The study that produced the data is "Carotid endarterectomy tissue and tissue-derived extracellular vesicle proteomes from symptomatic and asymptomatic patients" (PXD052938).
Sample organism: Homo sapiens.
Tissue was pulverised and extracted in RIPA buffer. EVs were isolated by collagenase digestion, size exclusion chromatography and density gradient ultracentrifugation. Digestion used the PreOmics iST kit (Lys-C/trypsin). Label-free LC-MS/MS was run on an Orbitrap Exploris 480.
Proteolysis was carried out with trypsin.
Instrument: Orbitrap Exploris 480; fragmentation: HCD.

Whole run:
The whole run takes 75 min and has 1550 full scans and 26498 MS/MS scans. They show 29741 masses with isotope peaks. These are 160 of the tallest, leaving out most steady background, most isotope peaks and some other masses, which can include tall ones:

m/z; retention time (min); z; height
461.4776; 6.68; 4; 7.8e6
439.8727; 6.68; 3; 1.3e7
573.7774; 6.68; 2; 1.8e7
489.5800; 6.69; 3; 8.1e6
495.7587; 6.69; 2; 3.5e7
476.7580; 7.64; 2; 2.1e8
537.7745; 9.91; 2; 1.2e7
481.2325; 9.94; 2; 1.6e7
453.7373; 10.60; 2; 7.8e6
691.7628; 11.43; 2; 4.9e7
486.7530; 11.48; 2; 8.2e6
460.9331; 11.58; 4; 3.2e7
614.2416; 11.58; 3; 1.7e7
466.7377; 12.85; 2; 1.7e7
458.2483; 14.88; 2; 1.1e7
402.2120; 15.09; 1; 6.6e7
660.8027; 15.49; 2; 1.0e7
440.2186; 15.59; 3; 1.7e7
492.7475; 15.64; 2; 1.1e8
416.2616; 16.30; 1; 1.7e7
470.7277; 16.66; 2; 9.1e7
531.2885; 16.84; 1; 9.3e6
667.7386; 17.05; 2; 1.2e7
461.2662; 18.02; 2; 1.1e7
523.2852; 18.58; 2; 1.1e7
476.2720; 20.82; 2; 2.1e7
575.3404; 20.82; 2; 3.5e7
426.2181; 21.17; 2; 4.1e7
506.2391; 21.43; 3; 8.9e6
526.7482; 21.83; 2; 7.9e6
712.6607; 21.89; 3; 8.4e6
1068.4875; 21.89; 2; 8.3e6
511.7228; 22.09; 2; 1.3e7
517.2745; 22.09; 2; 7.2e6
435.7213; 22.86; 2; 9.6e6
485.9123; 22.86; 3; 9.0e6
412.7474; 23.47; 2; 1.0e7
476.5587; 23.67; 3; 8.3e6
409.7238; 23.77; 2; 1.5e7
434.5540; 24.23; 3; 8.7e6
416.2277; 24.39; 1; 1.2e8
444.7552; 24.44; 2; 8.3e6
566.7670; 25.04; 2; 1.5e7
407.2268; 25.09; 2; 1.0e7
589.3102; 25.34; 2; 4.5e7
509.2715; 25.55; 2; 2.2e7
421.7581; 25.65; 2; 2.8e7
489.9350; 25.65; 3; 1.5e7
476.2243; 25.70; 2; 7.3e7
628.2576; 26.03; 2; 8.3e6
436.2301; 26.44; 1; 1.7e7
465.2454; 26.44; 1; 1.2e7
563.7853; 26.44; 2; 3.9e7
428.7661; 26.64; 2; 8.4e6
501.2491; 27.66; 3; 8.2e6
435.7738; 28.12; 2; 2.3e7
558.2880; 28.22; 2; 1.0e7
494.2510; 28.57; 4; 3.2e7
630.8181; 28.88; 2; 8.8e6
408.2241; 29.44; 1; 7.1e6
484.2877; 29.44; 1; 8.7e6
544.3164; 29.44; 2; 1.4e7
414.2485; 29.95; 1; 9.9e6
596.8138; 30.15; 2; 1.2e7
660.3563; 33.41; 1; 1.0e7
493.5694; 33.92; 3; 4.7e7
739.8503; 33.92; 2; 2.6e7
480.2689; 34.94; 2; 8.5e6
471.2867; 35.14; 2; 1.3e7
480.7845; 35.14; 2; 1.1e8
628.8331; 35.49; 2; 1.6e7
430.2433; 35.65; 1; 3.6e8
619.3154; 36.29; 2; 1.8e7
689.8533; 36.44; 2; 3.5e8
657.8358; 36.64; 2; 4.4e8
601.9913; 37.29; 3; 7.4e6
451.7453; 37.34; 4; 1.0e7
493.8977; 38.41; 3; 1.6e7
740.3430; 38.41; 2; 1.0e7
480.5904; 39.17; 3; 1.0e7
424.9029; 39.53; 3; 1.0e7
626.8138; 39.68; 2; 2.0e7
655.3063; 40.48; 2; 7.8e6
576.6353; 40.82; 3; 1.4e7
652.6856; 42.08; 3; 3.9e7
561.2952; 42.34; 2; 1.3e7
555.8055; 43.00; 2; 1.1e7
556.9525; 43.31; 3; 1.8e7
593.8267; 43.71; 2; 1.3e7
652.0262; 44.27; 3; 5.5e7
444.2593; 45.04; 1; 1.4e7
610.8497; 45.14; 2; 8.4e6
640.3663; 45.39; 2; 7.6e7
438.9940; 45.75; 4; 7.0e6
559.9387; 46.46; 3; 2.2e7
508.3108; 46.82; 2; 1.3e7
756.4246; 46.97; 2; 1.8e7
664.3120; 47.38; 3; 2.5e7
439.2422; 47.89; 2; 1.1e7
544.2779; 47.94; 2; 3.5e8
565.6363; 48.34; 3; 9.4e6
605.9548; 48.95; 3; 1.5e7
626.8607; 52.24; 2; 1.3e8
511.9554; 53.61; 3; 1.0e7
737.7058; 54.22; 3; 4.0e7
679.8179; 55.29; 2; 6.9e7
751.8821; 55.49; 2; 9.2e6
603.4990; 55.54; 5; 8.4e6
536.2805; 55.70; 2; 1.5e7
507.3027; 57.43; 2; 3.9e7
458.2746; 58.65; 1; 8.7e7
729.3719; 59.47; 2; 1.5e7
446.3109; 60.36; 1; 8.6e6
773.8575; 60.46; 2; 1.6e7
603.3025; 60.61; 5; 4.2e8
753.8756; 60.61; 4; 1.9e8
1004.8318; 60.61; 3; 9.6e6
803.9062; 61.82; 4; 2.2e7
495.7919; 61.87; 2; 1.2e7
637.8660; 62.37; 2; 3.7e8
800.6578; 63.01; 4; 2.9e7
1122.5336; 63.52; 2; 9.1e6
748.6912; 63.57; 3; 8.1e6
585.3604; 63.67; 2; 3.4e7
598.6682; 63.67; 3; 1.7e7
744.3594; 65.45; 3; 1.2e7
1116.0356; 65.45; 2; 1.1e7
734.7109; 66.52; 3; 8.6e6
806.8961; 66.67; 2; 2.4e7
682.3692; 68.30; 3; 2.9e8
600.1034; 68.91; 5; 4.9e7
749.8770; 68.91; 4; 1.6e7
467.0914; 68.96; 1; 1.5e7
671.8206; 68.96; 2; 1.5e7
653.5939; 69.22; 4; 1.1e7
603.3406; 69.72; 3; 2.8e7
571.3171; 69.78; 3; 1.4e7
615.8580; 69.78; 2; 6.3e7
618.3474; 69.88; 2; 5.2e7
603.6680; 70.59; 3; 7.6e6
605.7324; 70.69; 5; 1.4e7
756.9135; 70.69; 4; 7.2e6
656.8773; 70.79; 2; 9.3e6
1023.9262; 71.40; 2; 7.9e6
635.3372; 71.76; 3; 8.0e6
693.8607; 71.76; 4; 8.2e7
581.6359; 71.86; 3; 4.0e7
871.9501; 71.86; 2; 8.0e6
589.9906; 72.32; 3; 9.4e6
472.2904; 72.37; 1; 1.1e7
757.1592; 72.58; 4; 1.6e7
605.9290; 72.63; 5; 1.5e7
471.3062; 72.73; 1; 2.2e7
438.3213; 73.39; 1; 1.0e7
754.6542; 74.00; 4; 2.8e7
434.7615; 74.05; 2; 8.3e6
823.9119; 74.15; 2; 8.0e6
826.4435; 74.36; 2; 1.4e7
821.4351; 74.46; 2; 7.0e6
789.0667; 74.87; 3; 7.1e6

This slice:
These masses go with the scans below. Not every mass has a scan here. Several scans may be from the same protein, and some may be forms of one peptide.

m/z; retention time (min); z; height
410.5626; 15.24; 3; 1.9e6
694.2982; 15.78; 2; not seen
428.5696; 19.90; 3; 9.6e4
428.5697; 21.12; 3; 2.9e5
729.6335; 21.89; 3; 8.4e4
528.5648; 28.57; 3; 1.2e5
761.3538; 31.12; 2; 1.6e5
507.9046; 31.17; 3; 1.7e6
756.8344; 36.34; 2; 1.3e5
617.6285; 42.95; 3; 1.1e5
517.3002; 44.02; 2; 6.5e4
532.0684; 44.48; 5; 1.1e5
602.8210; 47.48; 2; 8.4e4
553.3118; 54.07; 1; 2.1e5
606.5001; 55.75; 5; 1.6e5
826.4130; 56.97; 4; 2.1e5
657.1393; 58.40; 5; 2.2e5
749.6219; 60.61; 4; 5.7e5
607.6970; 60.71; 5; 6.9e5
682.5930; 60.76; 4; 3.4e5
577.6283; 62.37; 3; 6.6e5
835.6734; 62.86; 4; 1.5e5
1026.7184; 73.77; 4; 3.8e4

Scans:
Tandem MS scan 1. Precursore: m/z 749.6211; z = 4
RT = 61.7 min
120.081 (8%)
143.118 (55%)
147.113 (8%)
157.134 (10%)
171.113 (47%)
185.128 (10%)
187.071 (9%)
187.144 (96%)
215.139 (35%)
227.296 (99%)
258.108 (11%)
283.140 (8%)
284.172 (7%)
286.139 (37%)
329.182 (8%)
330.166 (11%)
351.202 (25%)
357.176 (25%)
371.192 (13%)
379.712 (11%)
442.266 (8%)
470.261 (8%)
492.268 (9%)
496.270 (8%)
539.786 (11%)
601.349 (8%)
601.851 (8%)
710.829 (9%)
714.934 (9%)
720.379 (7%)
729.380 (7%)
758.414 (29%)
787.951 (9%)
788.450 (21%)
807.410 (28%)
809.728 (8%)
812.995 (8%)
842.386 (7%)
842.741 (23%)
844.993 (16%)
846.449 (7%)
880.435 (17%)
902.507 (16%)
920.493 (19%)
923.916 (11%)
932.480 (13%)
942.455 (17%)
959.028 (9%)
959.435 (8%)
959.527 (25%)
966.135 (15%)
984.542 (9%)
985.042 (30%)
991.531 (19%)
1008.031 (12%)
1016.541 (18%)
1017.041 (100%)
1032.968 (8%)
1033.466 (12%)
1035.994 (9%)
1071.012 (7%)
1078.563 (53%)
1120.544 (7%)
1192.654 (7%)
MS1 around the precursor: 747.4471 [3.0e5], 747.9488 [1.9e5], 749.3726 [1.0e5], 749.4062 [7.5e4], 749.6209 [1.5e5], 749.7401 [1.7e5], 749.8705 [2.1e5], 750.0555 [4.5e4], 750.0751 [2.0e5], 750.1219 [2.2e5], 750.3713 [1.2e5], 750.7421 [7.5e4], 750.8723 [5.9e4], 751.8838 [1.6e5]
What each peak is: 147.113 -> y1, 284.172 -> y2, 492.268 -> y4, 720.379 -> y6, 807.410 -> y7, 920.493 -> y8, 991.531 -> y9, 496.270 -> y9²⁺, 1078.563 -> y10, 539.786 -> y10²⁺, 1071.012 -> y20²⁺, 1120.544 -> y21²⁺, 842.741 -> y24³⁺, 880.435 -> y25³⁺, 942.455 -> y27³⁺, 966.135 -> y28³⁺, 171.113 -> b2, 286.139 -> b3, 357.176 -> b4, 470.261 -> b5, 143.118 -> a2, 329.182 -> a4, 442.266 -> a5, 258.108 -> int. ADA, 371.192 -> int. ADAL
Hits:
  VADALTNAVAHVDDM[+15.9949]PN[-17.0265]ALSALSDLHAHK: uncertain, 55%
  VADALTNAVAHVDDMP[+15.9949]N[-17.0265]ALSALSDLHAHK: outside chance, 5%
The fragments leave the site open.
Protein: Hemoglobin subunit alpha (HBA1, P69905) (or a close relative), if the peptide is right

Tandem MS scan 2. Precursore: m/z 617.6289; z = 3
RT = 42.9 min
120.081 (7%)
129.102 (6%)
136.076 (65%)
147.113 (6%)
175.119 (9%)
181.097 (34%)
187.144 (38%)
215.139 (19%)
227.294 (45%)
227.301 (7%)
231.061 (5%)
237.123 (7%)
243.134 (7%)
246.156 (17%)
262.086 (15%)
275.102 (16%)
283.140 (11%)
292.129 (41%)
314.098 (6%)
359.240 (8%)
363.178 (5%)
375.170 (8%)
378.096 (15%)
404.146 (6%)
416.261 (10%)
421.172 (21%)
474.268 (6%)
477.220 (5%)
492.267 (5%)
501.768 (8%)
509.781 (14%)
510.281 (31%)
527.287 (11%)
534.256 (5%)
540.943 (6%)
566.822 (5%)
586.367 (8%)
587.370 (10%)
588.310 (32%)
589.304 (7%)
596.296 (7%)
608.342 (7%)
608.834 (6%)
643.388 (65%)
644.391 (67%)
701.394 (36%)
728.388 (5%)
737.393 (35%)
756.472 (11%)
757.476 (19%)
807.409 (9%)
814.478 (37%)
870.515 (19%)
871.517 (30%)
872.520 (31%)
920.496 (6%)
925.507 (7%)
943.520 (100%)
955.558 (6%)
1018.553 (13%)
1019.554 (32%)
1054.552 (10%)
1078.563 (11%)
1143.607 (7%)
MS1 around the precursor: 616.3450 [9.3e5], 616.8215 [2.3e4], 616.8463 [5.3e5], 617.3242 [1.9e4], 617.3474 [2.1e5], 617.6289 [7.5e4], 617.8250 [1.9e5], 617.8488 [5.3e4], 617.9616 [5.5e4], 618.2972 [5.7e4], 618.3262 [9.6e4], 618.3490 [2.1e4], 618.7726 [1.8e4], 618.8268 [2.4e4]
What each peak is: 147.113 -> y1, 492.267 -> y4, 807.409 -> y7, 920.496 -> y8, 1078.563 -> y10, 737.393 -> y14²⁺, 540.943 -> y15³⁺, 231.061 -> b2, 378.096 -> b3, 129.102 -> y1-H2O, 728.388 -> y14-H2O²⁺, 314.098 -> b3-CH4SO, 596.296 -> p-CH4SO³⁺
Hits:
  DDM[+15.9949]PNALSALSDLHAHK: favoured, 75%
Protein: Hemoglobin subunit alpha (HBA1, P69905) (or a close relative), if the peptide is right

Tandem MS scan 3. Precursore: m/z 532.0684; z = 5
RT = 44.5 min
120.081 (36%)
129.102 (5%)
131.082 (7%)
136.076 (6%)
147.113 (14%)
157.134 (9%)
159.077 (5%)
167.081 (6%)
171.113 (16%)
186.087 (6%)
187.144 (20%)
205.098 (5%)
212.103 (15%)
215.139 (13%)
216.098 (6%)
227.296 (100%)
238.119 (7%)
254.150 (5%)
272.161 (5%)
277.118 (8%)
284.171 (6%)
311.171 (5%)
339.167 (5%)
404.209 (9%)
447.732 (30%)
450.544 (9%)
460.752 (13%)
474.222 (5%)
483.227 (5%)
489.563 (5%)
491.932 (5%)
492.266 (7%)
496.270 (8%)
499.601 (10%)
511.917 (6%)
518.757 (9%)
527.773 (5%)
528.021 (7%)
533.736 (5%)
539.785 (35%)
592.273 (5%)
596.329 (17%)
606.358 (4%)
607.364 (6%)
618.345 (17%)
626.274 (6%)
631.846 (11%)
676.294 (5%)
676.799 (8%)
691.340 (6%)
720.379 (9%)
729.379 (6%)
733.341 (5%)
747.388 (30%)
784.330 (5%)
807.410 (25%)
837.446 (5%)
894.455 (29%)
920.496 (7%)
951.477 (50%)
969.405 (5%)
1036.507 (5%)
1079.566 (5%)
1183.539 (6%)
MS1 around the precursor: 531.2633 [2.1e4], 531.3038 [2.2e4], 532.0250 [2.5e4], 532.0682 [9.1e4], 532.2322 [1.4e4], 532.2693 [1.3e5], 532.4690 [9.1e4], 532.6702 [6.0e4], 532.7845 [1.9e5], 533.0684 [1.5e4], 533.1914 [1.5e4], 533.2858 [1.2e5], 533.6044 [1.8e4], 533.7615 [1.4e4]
What each peak is: 147.113 -> y1, 284.171 -> y2, 492.266 -> y4, 720.379 -> y6, 807.410 -> y7, 404.209 -> y7²⁺, 920.496 -> y8, 460.752 -> y8²⁺, 496.270 -> y9²⁺, 539.785 -> y10²⁺, 596.329 -> y11²⁺, 631.846 -> y12²⁺, 491.932 -> y14³⁺, 215.139 -> b2, 1036.507 -> b10, 518.757 -> b10²⁺, 1183.539 -> b11, 592.273 -> b11²⁺, 733.341 -> b14²⁺, 129.102 -> y1-H2O, 311.171 -> b3-H2O, 187.144 -> a2, 254.150 -> int. ALS-H2O, 272.161 -> int. ALS
Hits:
  LTNAVAHVDDM[+15.9949]PNALSALSDLHAHK: secure, 98%
Protein: Hemoglobin subunit alpha (HBA1, P69905) (or a close relative)

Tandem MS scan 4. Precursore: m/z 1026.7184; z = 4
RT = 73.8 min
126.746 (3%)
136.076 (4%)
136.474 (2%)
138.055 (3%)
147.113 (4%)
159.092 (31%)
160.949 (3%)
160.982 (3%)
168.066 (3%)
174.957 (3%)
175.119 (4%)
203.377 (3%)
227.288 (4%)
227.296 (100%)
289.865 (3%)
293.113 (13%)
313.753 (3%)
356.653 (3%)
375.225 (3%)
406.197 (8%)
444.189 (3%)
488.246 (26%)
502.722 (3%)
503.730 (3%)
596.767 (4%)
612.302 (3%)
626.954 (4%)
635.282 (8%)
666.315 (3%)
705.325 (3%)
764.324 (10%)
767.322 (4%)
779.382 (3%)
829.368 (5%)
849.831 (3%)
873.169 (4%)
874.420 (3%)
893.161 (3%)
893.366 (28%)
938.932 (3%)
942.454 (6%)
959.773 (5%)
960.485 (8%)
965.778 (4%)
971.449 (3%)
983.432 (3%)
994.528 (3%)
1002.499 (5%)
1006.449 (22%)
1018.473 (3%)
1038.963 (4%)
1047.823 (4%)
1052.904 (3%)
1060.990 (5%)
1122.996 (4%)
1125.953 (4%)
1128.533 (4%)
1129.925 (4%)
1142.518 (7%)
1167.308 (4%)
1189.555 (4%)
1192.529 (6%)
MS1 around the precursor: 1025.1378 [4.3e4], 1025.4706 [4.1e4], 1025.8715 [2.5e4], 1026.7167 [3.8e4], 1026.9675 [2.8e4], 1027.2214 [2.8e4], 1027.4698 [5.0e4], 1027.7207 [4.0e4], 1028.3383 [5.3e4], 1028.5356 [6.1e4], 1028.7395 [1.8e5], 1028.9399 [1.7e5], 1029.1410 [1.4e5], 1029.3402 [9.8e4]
What each peak is: 175.119 -> y1, 488.246 -> y4, 635.282 -> y5, 764.324 -> y6, 893.366 -> y7, 1006.449 -> y8, 503.730 -> y8²⁺, 1192.529 -> y9, 596.767 -> y9²⁺, 293.113 -> b2, 406.197 -> b3, 666.315 -> b5, 829.368 -> y7-CH4SO, 942.454 -> y8-CH4SO, 1128.533 -> y9-CH4SO, 705.325 -> b6-H2O, 938.932 -> b17-H2O²⁺, 1189.555 -> b21-H2O²⁺, 136.076 -> Y immonium, 159.092 -> W immonium
Hits:
  EYLIM[+15.9949]GLDGATYDLEGHPQYLLDSNSWIEEM[+15.9949]PSER: probable, 90%
Protein: Complement C4-B (C4B, P0C0L5) (or a close relative)

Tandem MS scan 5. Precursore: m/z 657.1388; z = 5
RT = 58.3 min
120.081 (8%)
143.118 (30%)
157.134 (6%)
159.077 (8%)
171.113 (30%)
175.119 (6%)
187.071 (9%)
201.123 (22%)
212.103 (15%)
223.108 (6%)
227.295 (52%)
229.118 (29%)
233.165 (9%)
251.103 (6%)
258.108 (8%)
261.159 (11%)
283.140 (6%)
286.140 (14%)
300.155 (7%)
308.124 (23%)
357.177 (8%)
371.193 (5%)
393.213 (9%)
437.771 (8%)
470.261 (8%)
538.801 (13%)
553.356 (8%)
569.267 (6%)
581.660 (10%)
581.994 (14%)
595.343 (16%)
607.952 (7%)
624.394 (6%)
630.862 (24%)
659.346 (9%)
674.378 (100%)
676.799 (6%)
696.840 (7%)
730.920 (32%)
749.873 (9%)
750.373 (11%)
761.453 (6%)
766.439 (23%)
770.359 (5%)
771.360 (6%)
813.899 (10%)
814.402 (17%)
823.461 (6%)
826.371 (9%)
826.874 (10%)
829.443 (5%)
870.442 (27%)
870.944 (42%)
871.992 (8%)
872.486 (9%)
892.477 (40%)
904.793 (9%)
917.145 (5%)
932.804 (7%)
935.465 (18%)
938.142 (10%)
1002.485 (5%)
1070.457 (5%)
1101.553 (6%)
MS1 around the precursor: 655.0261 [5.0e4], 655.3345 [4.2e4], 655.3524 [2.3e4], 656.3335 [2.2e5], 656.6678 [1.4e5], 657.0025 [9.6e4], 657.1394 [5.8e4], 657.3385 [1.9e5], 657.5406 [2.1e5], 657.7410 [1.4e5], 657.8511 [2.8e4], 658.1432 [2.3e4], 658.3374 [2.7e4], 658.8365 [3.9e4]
What each peak is: 175.119 -> y1, 553.356 -> y4, 624.394 -> y5, 761.453 -> y6, 437.771 -> y7²⁺, 538.801 -> y9²⁺, 595.343 -> y10²⁺, 630.862 -> y11²⁺, 674.378 -> y12²⁺, 730.920 -> y13²⁺, 766.439 -> y14²⁺, 823.461 -> y15²⁺, 871.992 -> y16²⁺, 581.660 -> y16³⁺, 938.142 -> y26³⁺, 171.113 -> b2, 286.140 -> b3, 357.177 -> b4, 470.261 -> b5, 696.840 -> b14²⁺, 770.359 -> b15²⁺, 1101.553 -> y20-NH3²⁺, 1002.485 -> b20-H2O²⁺, 143.118 -> a2, 159.077 -> int. SA, 187.071 -> int. AD, 201.123 -> int. LS, 212.103 -> int. PN, 229.118 -> int. DL, 258.108 -> int. ADA, 283.140 -> int. PNA, 300.155 -> int. DAL, 371.193 -> int. ADAL, 581.994 -> y16³⁺+i, 872.486 -> y16²⁺+i
Hits:
  VADALTNAVAHVDDM[+15.9949]PNALSALSDLHAHKLR: secure, 99%
Protein: Hemoglobin subunit alpha (HBA1, P69905) (or a close relative)

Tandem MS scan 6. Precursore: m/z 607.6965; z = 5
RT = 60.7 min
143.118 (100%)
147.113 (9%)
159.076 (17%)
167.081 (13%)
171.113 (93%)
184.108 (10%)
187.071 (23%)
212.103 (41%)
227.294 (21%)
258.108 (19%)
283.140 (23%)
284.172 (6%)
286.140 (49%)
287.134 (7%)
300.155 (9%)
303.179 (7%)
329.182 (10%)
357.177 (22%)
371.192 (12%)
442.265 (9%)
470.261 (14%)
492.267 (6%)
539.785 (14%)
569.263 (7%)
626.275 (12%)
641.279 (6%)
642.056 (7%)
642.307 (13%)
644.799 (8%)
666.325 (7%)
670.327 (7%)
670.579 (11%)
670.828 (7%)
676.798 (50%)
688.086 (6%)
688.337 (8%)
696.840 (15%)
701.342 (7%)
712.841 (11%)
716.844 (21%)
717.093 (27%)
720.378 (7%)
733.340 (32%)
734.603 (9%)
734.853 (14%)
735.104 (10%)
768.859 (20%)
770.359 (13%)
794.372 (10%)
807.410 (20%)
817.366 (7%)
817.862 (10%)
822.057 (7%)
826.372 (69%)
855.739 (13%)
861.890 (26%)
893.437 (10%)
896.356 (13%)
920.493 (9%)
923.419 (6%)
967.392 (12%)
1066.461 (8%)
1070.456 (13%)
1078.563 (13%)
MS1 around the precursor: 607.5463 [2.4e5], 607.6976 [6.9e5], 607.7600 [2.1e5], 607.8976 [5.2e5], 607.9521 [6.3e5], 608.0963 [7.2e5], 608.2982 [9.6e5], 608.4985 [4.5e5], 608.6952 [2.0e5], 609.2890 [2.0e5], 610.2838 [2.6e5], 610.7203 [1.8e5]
What each peak is: -
Hits: no confident match

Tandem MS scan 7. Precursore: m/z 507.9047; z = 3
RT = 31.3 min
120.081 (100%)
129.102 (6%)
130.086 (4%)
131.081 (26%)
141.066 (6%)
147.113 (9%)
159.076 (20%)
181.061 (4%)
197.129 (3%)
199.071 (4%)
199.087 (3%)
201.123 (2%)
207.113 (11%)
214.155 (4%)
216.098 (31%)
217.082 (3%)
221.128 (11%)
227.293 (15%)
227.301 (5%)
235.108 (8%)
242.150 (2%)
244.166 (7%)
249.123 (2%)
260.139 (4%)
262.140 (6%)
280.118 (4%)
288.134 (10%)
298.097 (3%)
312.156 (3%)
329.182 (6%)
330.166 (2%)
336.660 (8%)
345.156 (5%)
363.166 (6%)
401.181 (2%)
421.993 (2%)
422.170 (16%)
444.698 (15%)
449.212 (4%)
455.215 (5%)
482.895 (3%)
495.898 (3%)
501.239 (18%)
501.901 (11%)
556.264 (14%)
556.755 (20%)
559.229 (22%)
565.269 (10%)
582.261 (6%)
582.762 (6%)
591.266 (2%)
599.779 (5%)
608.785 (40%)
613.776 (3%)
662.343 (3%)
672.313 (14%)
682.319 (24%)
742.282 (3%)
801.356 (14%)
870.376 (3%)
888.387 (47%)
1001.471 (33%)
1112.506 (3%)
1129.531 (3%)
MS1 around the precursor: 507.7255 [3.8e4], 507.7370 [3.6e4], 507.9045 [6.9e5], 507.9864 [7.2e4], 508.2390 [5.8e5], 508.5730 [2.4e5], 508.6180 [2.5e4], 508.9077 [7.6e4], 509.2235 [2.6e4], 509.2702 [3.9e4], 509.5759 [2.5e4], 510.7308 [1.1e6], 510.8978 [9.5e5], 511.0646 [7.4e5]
What each peak is: 147.113 -> y1, 262.140 -> y2, 422.170 -> y3, 559.229 -> y4, 280.118 -> y4²⁺, 672.313 -> y5, 336.660 -> y5²⁺, 801.356 -> y6, 401.181 -> y6²⁺, 888.387 -> y7, 444.698 -> y7²⁺, 1001.471 -> y8, 501.239 -> y8²⁺, 1129.531 -> y9, 565.269 -> y9²⁺, 608.785 -> y10²⁺, 682.319 -> y11²⁺, 455.215 -> y11³⁺, 159.076 -> b2, 129.102 -> y1-H2O, 130.086 -> y1-NH3, 870.376 -> y7-H2O, 1112.506 -> y9-NH3, 556.264 -> y9-H2O²⁺, 556.755 -> y9-NH3²⁺, 599.779 -> y10-H2O²⁺, 141.066 -> b2-H2O, 288.134 -> b3-H2O, 131.081 -> a2, 501.901 -> p-H2O³⁺, 199.071 -> int. SE-H2O, 201.123 -> int. LS, 207.113 -> int. FS-CO, 214.155 -> int. QL-CO, 216.098 -> int. SQ, 217.082 -> int. SE, 221.128 -> int. TF-CO, 235.108 -> int. FS, 242.150 -> int. QL, 249.123 -> int. TF, 298.097 -> int. HC[+57.0215], 312.156 -> int. LSE-H2O, 329.182 -> int. SQL, 330.166 -> int. LSE, 345.156 -> int. FSQ-H2O, 363.166 -> int. FSQ, 120.081 -> F immonium
Hits:
  GTFSQLSELHC[+57.0215]DK: secure, 99%
Protein: Hemoglobin subunit delta (HBD, P02042) (or a close relative)

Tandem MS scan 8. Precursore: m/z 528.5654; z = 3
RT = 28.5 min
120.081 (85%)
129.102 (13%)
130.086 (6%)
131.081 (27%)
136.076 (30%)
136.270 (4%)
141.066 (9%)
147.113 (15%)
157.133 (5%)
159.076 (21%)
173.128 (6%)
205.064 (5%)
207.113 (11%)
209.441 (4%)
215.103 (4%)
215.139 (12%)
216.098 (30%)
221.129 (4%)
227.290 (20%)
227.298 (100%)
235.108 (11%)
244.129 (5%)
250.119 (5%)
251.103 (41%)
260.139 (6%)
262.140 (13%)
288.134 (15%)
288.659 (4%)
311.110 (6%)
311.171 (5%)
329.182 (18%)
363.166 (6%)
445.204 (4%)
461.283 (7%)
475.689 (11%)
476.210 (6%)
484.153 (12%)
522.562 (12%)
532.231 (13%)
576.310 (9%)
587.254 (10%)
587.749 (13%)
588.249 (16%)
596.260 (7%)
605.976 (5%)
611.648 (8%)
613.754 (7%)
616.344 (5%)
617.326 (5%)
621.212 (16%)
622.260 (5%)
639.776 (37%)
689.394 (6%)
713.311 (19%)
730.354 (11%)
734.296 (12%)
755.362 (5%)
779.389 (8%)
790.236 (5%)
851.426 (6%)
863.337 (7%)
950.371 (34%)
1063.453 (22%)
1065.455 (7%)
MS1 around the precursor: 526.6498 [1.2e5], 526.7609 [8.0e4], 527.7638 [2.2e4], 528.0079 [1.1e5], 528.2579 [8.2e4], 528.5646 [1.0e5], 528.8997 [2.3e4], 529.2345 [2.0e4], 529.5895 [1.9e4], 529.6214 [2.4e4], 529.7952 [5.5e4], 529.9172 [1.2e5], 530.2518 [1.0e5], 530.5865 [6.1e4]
Compared with scan 7, this peptide measures about 61.98 Da heavier. Recurring here: scan 7's b2, y1 and y2. Moved by the same mass, divided by the ion's charge: that scan's y3 to 484.153, y4 to 621.212, y4²⁺ to 311.110, y5 to 734.296, y6 to 863.337.
What each peak is: 147.113 -> y1, 262.140 -> y2, 484.153 -> y3, 621.212 -> y4, 311.110 -> y4²⁺, 734.296 -> y5, 863.337 -> y6, 950.371 -> y7, 475.689 -> y7²⁺, 1063.453 -> y8, 532.231 -> y8²⁺, 596.260 -> y9²⁺, 639.776 -> y10²⁺, 713.311 -> y11²⁺, 159.076 -> b2, 129.102 -> y1-H2O, 130.086 -> y1-NH3, 244.129 -> y2-H2O, 587.254 -> y9-H2O²⁺, 587.749 -> y9-NH3²⁺, 141.066 -> b2-H2O, 288.134 -> b3-H2O, 131.081 -> a2, 522.562 -> p-H2O³⁺, 207.113 -> int. FS-CO, 216.098 -> int. SQ, 235.108 -> int. FS, 311.171 -> int. SQL-H2O, 329.182 -> int. SQL, 363.166 -> int. FSQ, 120.081 -> F immonium, 588.249 -> y9-NH3²⁺+i
Hits:
  GTFSQLSELHC[+119.0041]DK: probable, 90%
Protein: Hemoglobin subunit delta (HBD, P02042) (or a close relative)

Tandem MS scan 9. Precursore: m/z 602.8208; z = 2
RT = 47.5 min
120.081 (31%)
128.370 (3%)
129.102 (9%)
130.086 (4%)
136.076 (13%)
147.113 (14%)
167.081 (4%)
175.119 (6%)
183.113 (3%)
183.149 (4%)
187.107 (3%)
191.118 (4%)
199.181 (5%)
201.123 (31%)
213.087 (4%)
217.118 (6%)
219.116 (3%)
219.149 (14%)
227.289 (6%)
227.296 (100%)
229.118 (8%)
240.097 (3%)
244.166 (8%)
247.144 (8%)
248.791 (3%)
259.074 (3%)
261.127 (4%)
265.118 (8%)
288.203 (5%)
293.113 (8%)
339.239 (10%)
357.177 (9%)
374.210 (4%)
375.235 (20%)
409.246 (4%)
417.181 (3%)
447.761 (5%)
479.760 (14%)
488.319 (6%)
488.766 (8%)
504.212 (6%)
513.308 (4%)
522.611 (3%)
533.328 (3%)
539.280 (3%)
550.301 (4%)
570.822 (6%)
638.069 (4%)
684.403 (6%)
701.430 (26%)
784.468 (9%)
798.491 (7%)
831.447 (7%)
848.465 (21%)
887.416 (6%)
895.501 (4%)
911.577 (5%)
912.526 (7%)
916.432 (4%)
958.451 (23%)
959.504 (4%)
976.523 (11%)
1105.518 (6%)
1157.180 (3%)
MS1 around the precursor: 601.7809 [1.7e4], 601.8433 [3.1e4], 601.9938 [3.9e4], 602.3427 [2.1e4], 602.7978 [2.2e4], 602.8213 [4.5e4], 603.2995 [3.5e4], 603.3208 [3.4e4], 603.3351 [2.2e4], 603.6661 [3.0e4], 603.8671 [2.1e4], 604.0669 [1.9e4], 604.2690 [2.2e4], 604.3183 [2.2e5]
What each peak is: 175.119 -> y1, 288.203 -> y2, 375.235 -> y3, 488.319 -> y4, 701.430 -> y6, 848.465 -> y7, 976.523 -> y8, 488.766 -> y8²⁺, 229.118 -> b2, 357.177 -> b3, 504.212 -> b4, 684.403 -> y6-NH3, 784.468 -> y7-CH4SO, 912.526 -> y8-CH4SO, 959.504 -> y8-NH3, 479.760 -> y8-H2O²⁺, 539.280 -> b5-CH4SO, 201.123 -> a2, 570.822 -> p-CH4SO²⁺
Hits:
  DLQM[+15.9949]VNISLR: secure, 99%
Protein: Prohibitin-2 (PHB2, Q99623)

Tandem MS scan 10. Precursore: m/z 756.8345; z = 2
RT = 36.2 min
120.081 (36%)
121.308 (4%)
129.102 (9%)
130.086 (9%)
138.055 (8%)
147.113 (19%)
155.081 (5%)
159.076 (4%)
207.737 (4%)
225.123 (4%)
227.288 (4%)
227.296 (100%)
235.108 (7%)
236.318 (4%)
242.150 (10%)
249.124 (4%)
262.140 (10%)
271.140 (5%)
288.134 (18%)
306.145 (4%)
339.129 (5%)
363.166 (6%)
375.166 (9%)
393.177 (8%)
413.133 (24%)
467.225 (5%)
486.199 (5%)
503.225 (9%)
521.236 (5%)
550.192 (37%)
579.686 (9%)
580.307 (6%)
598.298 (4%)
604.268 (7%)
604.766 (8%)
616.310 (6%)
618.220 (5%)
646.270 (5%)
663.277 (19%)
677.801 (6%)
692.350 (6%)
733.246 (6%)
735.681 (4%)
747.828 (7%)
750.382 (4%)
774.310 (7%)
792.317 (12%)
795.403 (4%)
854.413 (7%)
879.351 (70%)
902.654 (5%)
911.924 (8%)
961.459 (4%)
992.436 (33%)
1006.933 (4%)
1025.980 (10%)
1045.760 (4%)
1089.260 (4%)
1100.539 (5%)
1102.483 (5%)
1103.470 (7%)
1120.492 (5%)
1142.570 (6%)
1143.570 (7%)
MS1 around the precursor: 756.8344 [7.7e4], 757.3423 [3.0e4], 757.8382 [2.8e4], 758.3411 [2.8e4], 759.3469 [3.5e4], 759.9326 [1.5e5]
Compared with scan 7, this peptide measures about 9.04 Da lighter. Recurring here: scan 7's b2, y1 and y2. Moved by the same mass: that scan's y3 to 413.133, y4 to 550.192, y5 to 663.277, y6 to 792.317, y7 to 879.351.
What each peak is: 147.113 -> y1, 262.140 -> y2, 413.133 -> y3, 550.192 -> y4, 663.277 -> y5, 792.317 -> y6, 879.351 -> y7, 992.436 -> y8, 1120.492 -> y9, 604.268 -> y10²⁺, 677.801 -> y11²⁺, 159.076 -> b2, 306.145 -> b3, 393.177 -> b4, 521.236 -> b5, 1100.539 -> b10, 129.102 -> y1-H2O, 130.086 -> y1-NH3, 774.310 -> y6-H2O, 1102.483 -> y9-H2O, 1103.470 -> y9-NH3, 288.134 -> b3-H2O, 375.166 -> b4-H2O, 503.225 -> b5-H2O, 616.310 -> b6-H2O, 747.828 -> p-H2O²⁺, 235.108 -> int. FS, 242.150 -> int. QL, 249.124 -> int. TF, 363.166 -> int. FSQ, 467.225 -> int. SELH, 120.081 -> F immonium, 604.766 -> y10²⁺+i
Hits:
  GTFSQLSELHC[+47.9847]DK: probable, 90%
Protein: Hemoglobin subunit delta (HBD, P02042) (or a close relative)

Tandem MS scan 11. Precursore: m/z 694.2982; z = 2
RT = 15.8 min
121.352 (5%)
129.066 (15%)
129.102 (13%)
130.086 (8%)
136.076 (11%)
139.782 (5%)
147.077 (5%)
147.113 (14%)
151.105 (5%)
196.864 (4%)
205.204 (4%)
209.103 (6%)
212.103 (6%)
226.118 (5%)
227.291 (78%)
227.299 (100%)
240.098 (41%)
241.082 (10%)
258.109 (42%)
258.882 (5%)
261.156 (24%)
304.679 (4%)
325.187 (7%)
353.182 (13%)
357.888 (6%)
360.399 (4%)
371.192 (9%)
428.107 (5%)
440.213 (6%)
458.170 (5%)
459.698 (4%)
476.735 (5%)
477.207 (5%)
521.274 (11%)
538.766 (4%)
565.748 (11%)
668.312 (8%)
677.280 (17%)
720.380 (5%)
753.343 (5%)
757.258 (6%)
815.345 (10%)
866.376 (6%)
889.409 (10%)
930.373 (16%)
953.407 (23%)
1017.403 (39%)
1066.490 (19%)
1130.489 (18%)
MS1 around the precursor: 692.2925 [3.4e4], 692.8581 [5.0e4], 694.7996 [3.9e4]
What each peak is: 147.113 -> y1, 261.156 -> y2, 521.274 -> y4, 815.345 -> y6, 930.373 -> y7, 1017.403 -> y8, 1130.489 -> y9, 565.748 -> y9²⁺, 258.109 -> b2, 371.192 -> b3, 129.102 -> y1-H2O, 130.086 -> y1-NH3, 866.376 -> y7-CH4SO, 953.407 -> y8-CH4SO, 1066.490 -> y9-CH4SO, 240.098 -> b2-H2O, 241.082 -> b2-NH3, 353.182 -> b3-H2O, 440.213 -> b4-H2O
Hits:
  EQLSDMM[+31.9898]M[+15.9949]INK: uncertain, 50%
  EQLSDM[+31.9898]MM[+15.9949]INK: outside chance, 35%
The fragments leave the site open.
Protein: Ras GTPase-activating-like protein IQGAP1 (IQGAP1, P46940)

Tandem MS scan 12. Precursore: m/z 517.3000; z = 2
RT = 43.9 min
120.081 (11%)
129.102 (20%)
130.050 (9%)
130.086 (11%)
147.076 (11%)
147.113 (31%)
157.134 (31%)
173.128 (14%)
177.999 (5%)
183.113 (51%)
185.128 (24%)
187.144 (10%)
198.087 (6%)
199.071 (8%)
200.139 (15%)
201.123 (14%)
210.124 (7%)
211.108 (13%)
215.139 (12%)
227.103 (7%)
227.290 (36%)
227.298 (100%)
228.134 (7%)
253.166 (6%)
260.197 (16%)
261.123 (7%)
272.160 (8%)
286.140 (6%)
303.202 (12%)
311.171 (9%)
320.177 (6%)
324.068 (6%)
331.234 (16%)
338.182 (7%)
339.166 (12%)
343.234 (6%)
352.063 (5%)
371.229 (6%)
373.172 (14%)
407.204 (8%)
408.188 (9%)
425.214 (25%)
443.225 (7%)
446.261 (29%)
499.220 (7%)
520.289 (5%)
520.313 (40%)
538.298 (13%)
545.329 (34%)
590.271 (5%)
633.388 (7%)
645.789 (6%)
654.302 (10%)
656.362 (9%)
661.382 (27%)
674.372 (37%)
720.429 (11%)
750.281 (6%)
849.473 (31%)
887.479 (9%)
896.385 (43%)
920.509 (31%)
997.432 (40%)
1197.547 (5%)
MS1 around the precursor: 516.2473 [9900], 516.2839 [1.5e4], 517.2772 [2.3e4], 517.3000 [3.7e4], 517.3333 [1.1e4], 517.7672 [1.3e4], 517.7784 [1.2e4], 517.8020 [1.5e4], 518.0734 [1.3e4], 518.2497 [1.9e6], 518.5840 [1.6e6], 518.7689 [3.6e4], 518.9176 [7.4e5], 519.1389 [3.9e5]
What each peak is: 147.113 -> y1, 260.197 -> y2, 520.313 -> y4, 720.429 -> y6, 849.473 -> y7, 920.509 -> y8, 185.128 -> b2, 887.479 -> b8, 129.102 -> y1-H2O, 130.086 -> y1-NH3, 157.134 -> a2
Hits:
  IAESIPYLK: secure, 99%
Protein: Aspartyl/asparaginyl beta-hydroxylase (ASPH, Q12797)

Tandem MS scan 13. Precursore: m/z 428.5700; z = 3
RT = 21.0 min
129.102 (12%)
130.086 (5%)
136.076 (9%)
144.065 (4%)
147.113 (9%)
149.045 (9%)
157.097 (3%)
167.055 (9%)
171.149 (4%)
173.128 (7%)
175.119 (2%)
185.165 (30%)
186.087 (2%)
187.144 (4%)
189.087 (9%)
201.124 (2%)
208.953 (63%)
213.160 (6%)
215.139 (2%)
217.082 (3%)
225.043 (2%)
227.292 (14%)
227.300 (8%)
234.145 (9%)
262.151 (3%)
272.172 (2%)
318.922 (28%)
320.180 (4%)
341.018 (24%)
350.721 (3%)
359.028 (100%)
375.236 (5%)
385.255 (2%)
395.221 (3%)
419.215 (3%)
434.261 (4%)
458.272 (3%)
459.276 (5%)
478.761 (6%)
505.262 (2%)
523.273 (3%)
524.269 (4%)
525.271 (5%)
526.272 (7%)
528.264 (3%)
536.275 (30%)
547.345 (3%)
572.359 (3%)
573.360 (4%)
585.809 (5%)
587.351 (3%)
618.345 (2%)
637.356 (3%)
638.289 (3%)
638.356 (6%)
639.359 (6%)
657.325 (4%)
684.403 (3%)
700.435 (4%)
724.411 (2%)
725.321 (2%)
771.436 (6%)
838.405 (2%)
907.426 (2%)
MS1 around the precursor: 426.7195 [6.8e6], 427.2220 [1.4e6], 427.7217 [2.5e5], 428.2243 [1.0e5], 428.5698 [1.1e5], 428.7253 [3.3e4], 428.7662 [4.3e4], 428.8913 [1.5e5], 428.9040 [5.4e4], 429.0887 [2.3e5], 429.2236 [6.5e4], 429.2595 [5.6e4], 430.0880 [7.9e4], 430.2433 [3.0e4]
What each peak is: 147.113 -> y1, 234.145 -> y2, 434.261 -> y4, 547.345 -> y5, 684.403 -> y6, 771.436 -> y7, 478.761 -> y9²⁺, 536.275 -> y10²⁺, 585.809 -> y11²⁺, 213.160 -> b2, 129.102 -> y1-H2O, 130.086 -> y1-NH3, 185.165 -> a2
Hits:
  LVN[+0.9840]GQSHISLSK: secure, 99%
Protein: Complement C4-B (C4B, P0C0L5) (or a close relative)

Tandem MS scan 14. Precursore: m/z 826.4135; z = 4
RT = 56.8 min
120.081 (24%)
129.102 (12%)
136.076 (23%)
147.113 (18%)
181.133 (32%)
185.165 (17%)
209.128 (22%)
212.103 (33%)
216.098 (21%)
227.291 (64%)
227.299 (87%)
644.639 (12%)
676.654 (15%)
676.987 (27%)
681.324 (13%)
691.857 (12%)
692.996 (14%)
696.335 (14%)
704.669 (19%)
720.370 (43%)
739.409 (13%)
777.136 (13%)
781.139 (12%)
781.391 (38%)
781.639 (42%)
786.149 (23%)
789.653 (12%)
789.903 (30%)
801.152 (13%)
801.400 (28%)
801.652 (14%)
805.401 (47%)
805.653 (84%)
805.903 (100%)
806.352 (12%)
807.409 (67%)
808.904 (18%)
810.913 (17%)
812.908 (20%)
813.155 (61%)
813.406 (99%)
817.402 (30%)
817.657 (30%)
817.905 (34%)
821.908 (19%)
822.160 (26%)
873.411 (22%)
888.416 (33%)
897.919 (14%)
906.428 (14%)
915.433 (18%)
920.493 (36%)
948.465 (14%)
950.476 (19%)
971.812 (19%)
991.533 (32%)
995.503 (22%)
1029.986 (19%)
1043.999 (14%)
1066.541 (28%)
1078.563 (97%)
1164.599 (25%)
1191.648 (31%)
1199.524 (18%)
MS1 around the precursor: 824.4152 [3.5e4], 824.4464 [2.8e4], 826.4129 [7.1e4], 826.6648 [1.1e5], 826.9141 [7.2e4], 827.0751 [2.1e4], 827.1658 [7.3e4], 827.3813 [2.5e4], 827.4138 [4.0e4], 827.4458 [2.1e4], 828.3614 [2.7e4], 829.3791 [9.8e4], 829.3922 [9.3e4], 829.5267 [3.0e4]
What each peak is: 147.113 -> y1, 807.409 -> y7, 920.493 -> y8, 991.533 -> y9, 1078.563 -> y10, 1191.648 -> y11, 810.913 -> y15²⁺, 1043.999 -> y19²⁺, 696.335 -> y19³⁺, 971.812 -> y28³⁺, 915.433 -> b16²⁺, 704.669 -> b19³⁺, 129.102 -> y1-H2O, 906.428 -> b16-H2O²⁺, 821.908 -> p-H2O⁴⁺, 822.160 -> p-NH3⁴⁺
Hits:
  K[+162.0528]VADALTNAVAHVDDM[+15.9949]PNALSALSDLHAHK: outside chance, 35%
Protein: Hemoglobin subunit alpha (HBA1, P69905) (or a close relative), if the peptide is right

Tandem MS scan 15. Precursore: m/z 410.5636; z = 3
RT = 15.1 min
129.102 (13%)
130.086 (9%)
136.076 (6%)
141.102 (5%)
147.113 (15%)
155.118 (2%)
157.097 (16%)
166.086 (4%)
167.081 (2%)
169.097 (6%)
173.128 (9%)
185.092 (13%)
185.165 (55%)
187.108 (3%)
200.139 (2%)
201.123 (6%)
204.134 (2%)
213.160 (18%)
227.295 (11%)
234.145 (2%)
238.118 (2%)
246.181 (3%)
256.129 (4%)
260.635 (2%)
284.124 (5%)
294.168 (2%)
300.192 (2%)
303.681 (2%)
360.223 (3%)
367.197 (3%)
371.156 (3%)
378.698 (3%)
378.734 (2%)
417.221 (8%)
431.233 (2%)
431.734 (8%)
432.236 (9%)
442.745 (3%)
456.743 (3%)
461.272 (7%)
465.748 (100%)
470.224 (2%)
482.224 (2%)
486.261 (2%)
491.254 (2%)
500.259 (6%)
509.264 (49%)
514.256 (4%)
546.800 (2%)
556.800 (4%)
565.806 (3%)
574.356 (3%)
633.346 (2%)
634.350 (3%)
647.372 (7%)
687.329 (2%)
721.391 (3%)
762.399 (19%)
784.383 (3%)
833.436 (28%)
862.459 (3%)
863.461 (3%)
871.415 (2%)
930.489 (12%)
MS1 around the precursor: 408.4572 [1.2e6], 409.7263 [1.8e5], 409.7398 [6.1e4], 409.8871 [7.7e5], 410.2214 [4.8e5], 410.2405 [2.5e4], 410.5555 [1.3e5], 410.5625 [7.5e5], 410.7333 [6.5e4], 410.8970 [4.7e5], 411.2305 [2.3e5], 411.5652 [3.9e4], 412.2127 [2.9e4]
What each peak is: 147.113 -> y1, 246.181 -> y2, 360.223 -> y3, 461.272 -> y4, 647.372 -> y5, 762.399 -> y6, 833.436 -> y7, 417.221 -> y7²⁺, 930.489 -> y8, 465.748 -> y8²⁺, 509.264 -> y9²⁺, 565.806 -> y10²⁺, 213.160 -> b2, 300.192 -> b3, 129.102 -> y1-H2O, 130.086 -> y1-NH3, 456.743 -> y8-H2O²⁺, 500.259 -> y9-H2O²⁺, 556.800 -> y10-H2O²⁺, 185.165 -> a2, 141.102 -> int. PA-CO, 157.097 -> int. SP-CO, 167.081 -> int. SP-H2O, 169.097 -> int. PA, 173.128 -> int. LS-CO, 185.092 -> int. SP, 201.123 -> int. LS, 238.118 -> int. SPA-H2O, 256.129 -> int. SPA, 284.124 -> int. PAD, 371.156 -> int. SPAD, 470.224 -> int. PADK[+58.0055]
Hits:
  VLSPADK[+58.0055]TNVK: favoured, 75%
Protein: Hemoglobin subunit alpha (HBA1, P69905) (or a close relative), if the peptide is right

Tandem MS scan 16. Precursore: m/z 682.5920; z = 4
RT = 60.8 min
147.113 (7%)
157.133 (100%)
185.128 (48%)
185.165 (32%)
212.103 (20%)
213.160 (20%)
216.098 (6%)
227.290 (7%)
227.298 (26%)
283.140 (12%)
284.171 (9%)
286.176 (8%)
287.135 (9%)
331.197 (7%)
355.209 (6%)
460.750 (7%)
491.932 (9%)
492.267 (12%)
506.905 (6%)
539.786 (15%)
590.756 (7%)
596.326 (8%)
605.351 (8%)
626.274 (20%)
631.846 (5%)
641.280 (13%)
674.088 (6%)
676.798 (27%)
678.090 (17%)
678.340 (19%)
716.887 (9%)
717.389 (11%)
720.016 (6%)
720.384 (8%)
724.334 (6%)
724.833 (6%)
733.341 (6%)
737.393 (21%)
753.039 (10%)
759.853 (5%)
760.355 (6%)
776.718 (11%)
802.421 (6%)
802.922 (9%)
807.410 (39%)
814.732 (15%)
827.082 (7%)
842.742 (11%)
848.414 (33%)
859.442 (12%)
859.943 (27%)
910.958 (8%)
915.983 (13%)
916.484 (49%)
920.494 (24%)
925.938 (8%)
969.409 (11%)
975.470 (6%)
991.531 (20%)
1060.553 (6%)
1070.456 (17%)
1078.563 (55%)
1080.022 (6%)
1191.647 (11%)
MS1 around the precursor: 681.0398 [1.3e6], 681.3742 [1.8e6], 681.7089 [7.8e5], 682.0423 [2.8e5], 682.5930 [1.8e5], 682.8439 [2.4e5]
Against scan 3, this peptide measures about 71.03 Da heavier. The peaks in common include scan 3's y6, y7, y8, y8²⁺, y10²⁺, y11²⁺, y12²⁺ and y14³⁺. Moved by the same mass: scan 3's b2 to 286.176 (b3 here).
What each peak is: 147.113 -> y1, 284.171 -> y2, 355.209 -> y3, 492.267 -> y4, 605.351 -> y5, 720.384 -> y6, 807.410 -> y7, 920.494 -> y8, 460.750 -> y8²⁺, 991.531 -> y9, 1078.563 -> y10, 539.786 -> y10²⁺, 1191.647 -> y11, 596.326 -> y11²⁺, 631.846 -> y12²⁺, 737.393 -> y14²⁺, 491.932 -> y14³⁺, 925.938 -> y17²⁺, 975.470 -> y18²⁺, 720.016 -> y20³⁺, 753.039 -> y21³⁺, 776.718 -> y22³⁺, 814.732 -> y23³⁺, 848.414 -> y24³⁺, 185.128 -> b2, 286.176 -> b3, 733.341 -> b14²⁺, 1060.553 -> y10-H2O, 724.334 -> b14-H2O²⁺, 724.833 -> b14-NH3²⁺, 759.853 -> b15-H2O²⁺, 157.133 -> a2, 678.090 -> p-H2O⁴⁺, 678.340 -> p-NH3⁴⁺, 212.103 -> int. PN, 216.098 -> int. TN, 283.140 -> int. PNA, 287.135 -> int. TNA, 760.355 -> b15-H2O²⁺+i
Hits:
  ALTNAVAHVDDM[+15.9949]PNALSALSDLHAHK: secure, 98%
Protein: Hemoglobin subunit alpha (HBA1, P69905) (or a close relative)

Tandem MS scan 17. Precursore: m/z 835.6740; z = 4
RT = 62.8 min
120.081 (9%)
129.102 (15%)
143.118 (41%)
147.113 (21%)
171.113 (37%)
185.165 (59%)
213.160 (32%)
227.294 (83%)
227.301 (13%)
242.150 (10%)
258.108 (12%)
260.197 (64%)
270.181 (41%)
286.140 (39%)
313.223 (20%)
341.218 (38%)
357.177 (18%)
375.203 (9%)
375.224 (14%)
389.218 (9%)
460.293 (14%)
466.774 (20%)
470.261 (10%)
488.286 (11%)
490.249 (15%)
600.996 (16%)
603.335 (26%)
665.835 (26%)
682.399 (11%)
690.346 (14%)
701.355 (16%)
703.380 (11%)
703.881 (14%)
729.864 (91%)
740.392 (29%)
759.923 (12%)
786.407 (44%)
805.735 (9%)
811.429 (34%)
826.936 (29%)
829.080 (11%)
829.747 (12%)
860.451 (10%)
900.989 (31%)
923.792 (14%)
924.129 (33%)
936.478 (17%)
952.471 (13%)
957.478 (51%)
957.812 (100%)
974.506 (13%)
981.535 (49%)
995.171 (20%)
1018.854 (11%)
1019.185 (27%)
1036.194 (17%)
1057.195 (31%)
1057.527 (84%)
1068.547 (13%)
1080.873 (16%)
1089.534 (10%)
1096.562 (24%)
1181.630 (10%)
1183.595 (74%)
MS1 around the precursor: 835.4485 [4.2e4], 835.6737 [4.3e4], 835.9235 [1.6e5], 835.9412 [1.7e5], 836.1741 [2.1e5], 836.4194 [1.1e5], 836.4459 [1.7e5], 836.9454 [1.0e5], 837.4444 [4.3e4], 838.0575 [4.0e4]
What each peak is: 682.399 -> y5, 466.774 -> y7²⁺, 703.380 -> y12²⁺, 759.923 -> y13²⁺, 900.989 -> y16²⁺, 600.996 -> y16³⁺, 974.506 -> y17²⁺, 1089.534 -> y19²⁺, 829.080 -> y22³⁺, 923.792 -> y25³⁺, 957.478 -> y26³⁺, 995.171 -> y27³⁺, 1018.854 -> y28³⁺, 1057.195 -> y29³⁺, 1080.873 -> y30³⁺, 171.113 -> b2, 286.140 -> b3, 357.177 -> b4, 470.261 -> b5, 1057.527 -> y19-CH4SO²⁺, 143.118 -> a2, 242.150 -> int. AVA, 258.108 -> int. ADA, 703.881 -> y12²⁺+i, 924.129 -> y25³⁺+i, 957.812 -> y26³⁺+i, 1019.185 -> y28³⁺+i
Hits:
  VADALTNAVAHVDDM[+15.9949]PNALSALSDLHAHK[+58.0055]LR: outside chance, 35%
Protein: Hemoglobin subunit alpha (HBA1, P69905) (or a close relative), if the peptide is right

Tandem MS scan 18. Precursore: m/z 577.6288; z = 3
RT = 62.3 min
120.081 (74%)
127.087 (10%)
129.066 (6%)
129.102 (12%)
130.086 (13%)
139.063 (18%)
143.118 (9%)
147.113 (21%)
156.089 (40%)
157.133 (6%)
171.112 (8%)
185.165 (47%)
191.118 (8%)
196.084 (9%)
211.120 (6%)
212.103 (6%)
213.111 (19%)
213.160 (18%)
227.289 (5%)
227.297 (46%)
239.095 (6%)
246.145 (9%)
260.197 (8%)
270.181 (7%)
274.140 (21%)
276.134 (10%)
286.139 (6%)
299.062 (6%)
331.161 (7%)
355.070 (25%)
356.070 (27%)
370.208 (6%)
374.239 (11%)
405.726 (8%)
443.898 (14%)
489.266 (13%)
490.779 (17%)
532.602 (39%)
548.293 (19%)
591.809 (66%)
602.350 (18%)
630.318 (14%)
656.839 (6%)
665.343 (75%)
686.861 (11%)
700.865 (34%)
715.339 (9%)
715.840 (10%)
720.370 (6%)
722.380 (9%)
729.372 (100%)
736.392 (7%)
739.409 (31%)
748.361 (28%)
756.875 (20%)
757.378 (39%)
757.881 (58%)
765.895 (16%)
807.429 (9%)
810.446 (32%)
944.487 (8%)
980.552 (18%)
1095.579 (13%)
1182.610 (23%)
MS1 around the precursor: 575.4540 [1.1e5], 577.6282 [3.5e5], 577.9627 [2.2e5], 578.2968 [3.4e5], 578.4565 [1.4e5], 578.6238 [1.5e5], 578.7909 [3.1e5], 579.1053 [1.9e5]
What each peak is: -
Hits: none found

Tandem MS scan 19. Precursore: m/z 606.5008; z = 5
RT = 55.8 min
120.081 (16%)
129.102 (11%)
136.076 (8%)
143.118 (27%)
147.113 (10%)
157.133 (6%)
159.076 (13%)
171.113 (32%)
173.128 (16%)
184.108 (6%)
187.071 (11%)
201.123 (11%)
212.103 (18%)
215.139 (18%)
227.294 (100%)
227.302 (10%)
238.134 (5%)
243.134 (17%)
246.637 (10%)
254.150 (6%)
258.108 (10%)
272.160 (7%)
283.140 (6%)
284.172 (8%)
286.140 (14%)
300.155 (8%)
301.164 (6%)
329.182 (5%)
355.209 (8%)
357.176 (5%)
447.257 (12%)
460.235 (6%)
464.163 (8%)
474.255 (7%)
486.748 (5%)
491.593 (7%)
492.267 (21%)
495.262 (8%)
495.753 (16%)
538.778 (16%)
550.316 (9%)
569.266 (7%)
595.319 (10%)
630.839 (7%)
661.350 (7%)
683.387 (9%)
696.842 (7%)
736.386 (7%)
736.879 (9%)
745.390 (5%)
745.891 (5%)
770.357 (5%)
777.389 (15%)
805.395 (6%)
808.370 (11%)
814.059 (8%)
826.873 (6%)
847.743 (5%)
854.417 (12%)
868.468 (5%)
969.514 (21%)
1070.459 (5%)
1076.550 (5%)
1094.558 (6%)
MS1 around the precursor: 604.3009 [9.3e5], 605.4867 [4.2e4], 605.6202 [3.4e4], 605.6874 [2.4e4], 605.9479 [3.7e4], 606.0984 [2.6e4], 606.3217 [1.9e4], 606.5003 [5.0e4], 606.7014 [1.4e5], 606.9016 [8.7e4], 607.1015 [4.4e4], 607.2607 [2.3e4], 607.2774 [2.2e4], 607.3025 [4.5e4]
What each peak is: -
Hits: not identified

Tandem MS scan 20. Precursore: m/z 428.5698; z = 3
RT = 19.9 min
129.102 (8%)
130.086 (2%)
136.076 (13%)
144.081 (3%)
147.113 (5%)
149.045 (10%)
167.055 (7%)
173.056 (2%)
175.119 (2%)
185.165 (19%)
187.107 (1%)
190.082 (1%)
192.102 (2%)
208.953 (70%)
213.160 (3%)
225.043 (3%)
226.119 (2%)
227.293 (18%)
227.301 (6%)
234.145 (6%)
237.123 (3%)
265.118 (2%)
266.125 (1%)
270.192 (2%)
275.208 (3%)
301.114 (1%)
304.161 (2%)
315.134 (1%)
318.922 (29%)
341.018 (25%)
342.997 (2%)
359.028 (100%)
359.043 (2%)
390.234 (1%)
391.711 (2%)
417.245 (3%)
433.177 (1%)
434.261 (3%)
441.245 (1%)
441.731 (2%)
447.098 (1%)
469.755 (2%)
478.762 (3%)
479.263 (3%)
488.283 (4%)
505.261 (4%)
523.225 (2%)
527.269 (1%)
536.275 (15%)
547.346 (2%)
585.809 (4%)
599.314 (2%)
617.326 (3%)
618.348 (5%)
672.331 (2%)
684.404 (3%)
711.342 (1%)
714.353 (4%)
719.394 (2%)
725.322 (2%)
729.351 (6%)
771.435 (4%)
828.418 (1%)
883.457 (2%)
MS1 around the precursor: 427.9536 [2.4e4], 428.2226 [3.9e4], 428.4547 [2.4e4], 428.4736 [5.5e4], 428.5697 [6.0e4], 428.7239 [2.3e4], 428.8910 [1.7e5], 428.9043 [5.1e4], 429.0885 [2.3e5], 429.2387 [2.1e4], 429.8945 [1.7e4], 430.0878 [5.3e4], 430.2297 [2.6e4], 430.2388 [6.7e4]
The same precursor as scan 13. Shared peaks include scan 13's y2, y4, y5, y6, y7, y9²⁺, y10²⁺ and y11²⁺.
What each peak is: 147.113 -> y1, 234.145 -> y2, 434.261 -> y4, 547.346 -> y5, 684.404 -> y6, 771.435 -> y7, 478.762 -> y9²⁺, 536.275 -> y10²⁺, 585.809 -> y11²⁺, 213.160 -> b2, 129.102 -> y1-H2O, 130.086 -> y1-NH3, 441.245 -> y8-H2O²⁺, 469.755 -> y9-H2O²⁺, 527.269 -> y10-H2O²⁺, 185.165 -> a2, 479.263 -> y9²⁺+i
Hits:
  LVN[+0.9840]GQSHISLSK: secure, 98%
Protein: Complement C4-B (C4B, P0C0L5) (or a close relative)

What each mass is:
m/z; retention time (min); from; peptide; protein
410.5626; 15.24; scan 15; VLSPADK[+58.0055]TNVK (uncertain); HBA1 (or a close relative), if the peptide is right
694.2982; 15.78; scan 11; EQLSDMM[+31.9898]M[+15.9949]INK (site uncertain); IQGAP1
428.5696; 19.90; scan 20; LVN[+0.9840]GQSHISLSK; C4B (or a close relative)
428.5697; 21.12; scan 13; LVN[+0.9840]GQSHISLSK; C4B (or a close relative)
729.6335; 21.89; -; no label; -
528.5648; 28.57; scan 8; GTFSQLSELHC[+119.0041]DK; HBD (or a close relative)
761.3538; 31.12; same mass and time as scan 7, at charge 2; GTFSQLSELHC[+57.0215]DK; HBD (or a close relative)
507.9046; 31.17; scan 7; GTFSQLSELHC[+57.0215]DK; HBD (or a close relative)
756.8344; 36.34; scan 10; GTFSQLSELHC[+47.9847]DK; HBD (or a close relative)
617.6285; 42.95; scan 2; DDM[+15.9949]PNALSALSDLHAHK (uncertain); HBA1 (or a close relative), if the peptide is right
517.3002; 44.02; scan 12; IAESIPYLK; ASPH
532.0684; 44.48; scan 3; LTNAVAHVDDM[+15.9949]PNALSALSDLHAHK; HBA1 (or a close relative)
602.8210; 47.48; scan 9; DLQM[+15.9949]VNISLR; PHB2
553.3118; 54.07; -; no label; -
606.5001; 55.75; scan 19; no label; -
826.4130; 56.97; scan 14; K[+162.0528]VADALTNAVAHVDDM[+15.9949]PNALSALSDLHAHK (only a guess); HBA1 (or a close relative), if the peptide is right
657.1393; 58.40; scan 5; VADALTNAVAHVDDM[+15.9949]PNALSALSDLHAHKLR; HBA1 (or a close relative)
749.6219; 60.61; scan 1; VADALTNAVAHVDDM[+15.9949]PN[-17.0265]ALSALSDLHAHK (uncertain); HBA1 (or a close relative), if the peptide is right
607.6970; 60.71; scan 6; no label; -
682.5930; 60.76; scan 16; ALTNAVAHVDDM[+15.9949]PNALSALSDLHAHK; HBA1 (or a close relative)
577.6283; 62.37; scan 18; no label; -
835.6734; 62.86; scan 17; VADALTNAVAHVDDM[+15.9949]PNALSALSDLHAHK[+58.0055]LR (only a guess); HBA1 (or a close relative), if the peptide is right
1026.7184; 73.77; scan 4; EYLIM[+15.9949]GLDGATYDLEGHPQYLLDSNSWIEEM[+15.9949]PSER; C4B (or a close relative)

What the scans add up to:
- Scans 3, 5 and 16: 3 peptides of Hemoglobin subunit alpha (HBA1, P69905). These scans cover residues 63-93 of its 142 residues. Scans 1, 2, 14, 15 and 17 may belong here too.
- Scans 4, 13 and 20: 2 peptides of Complement C4-B (C4B, P0C0L5). These scans cover residues 305-316 and 1682-1716 of its 1744 residues. Each could also come from a close relative.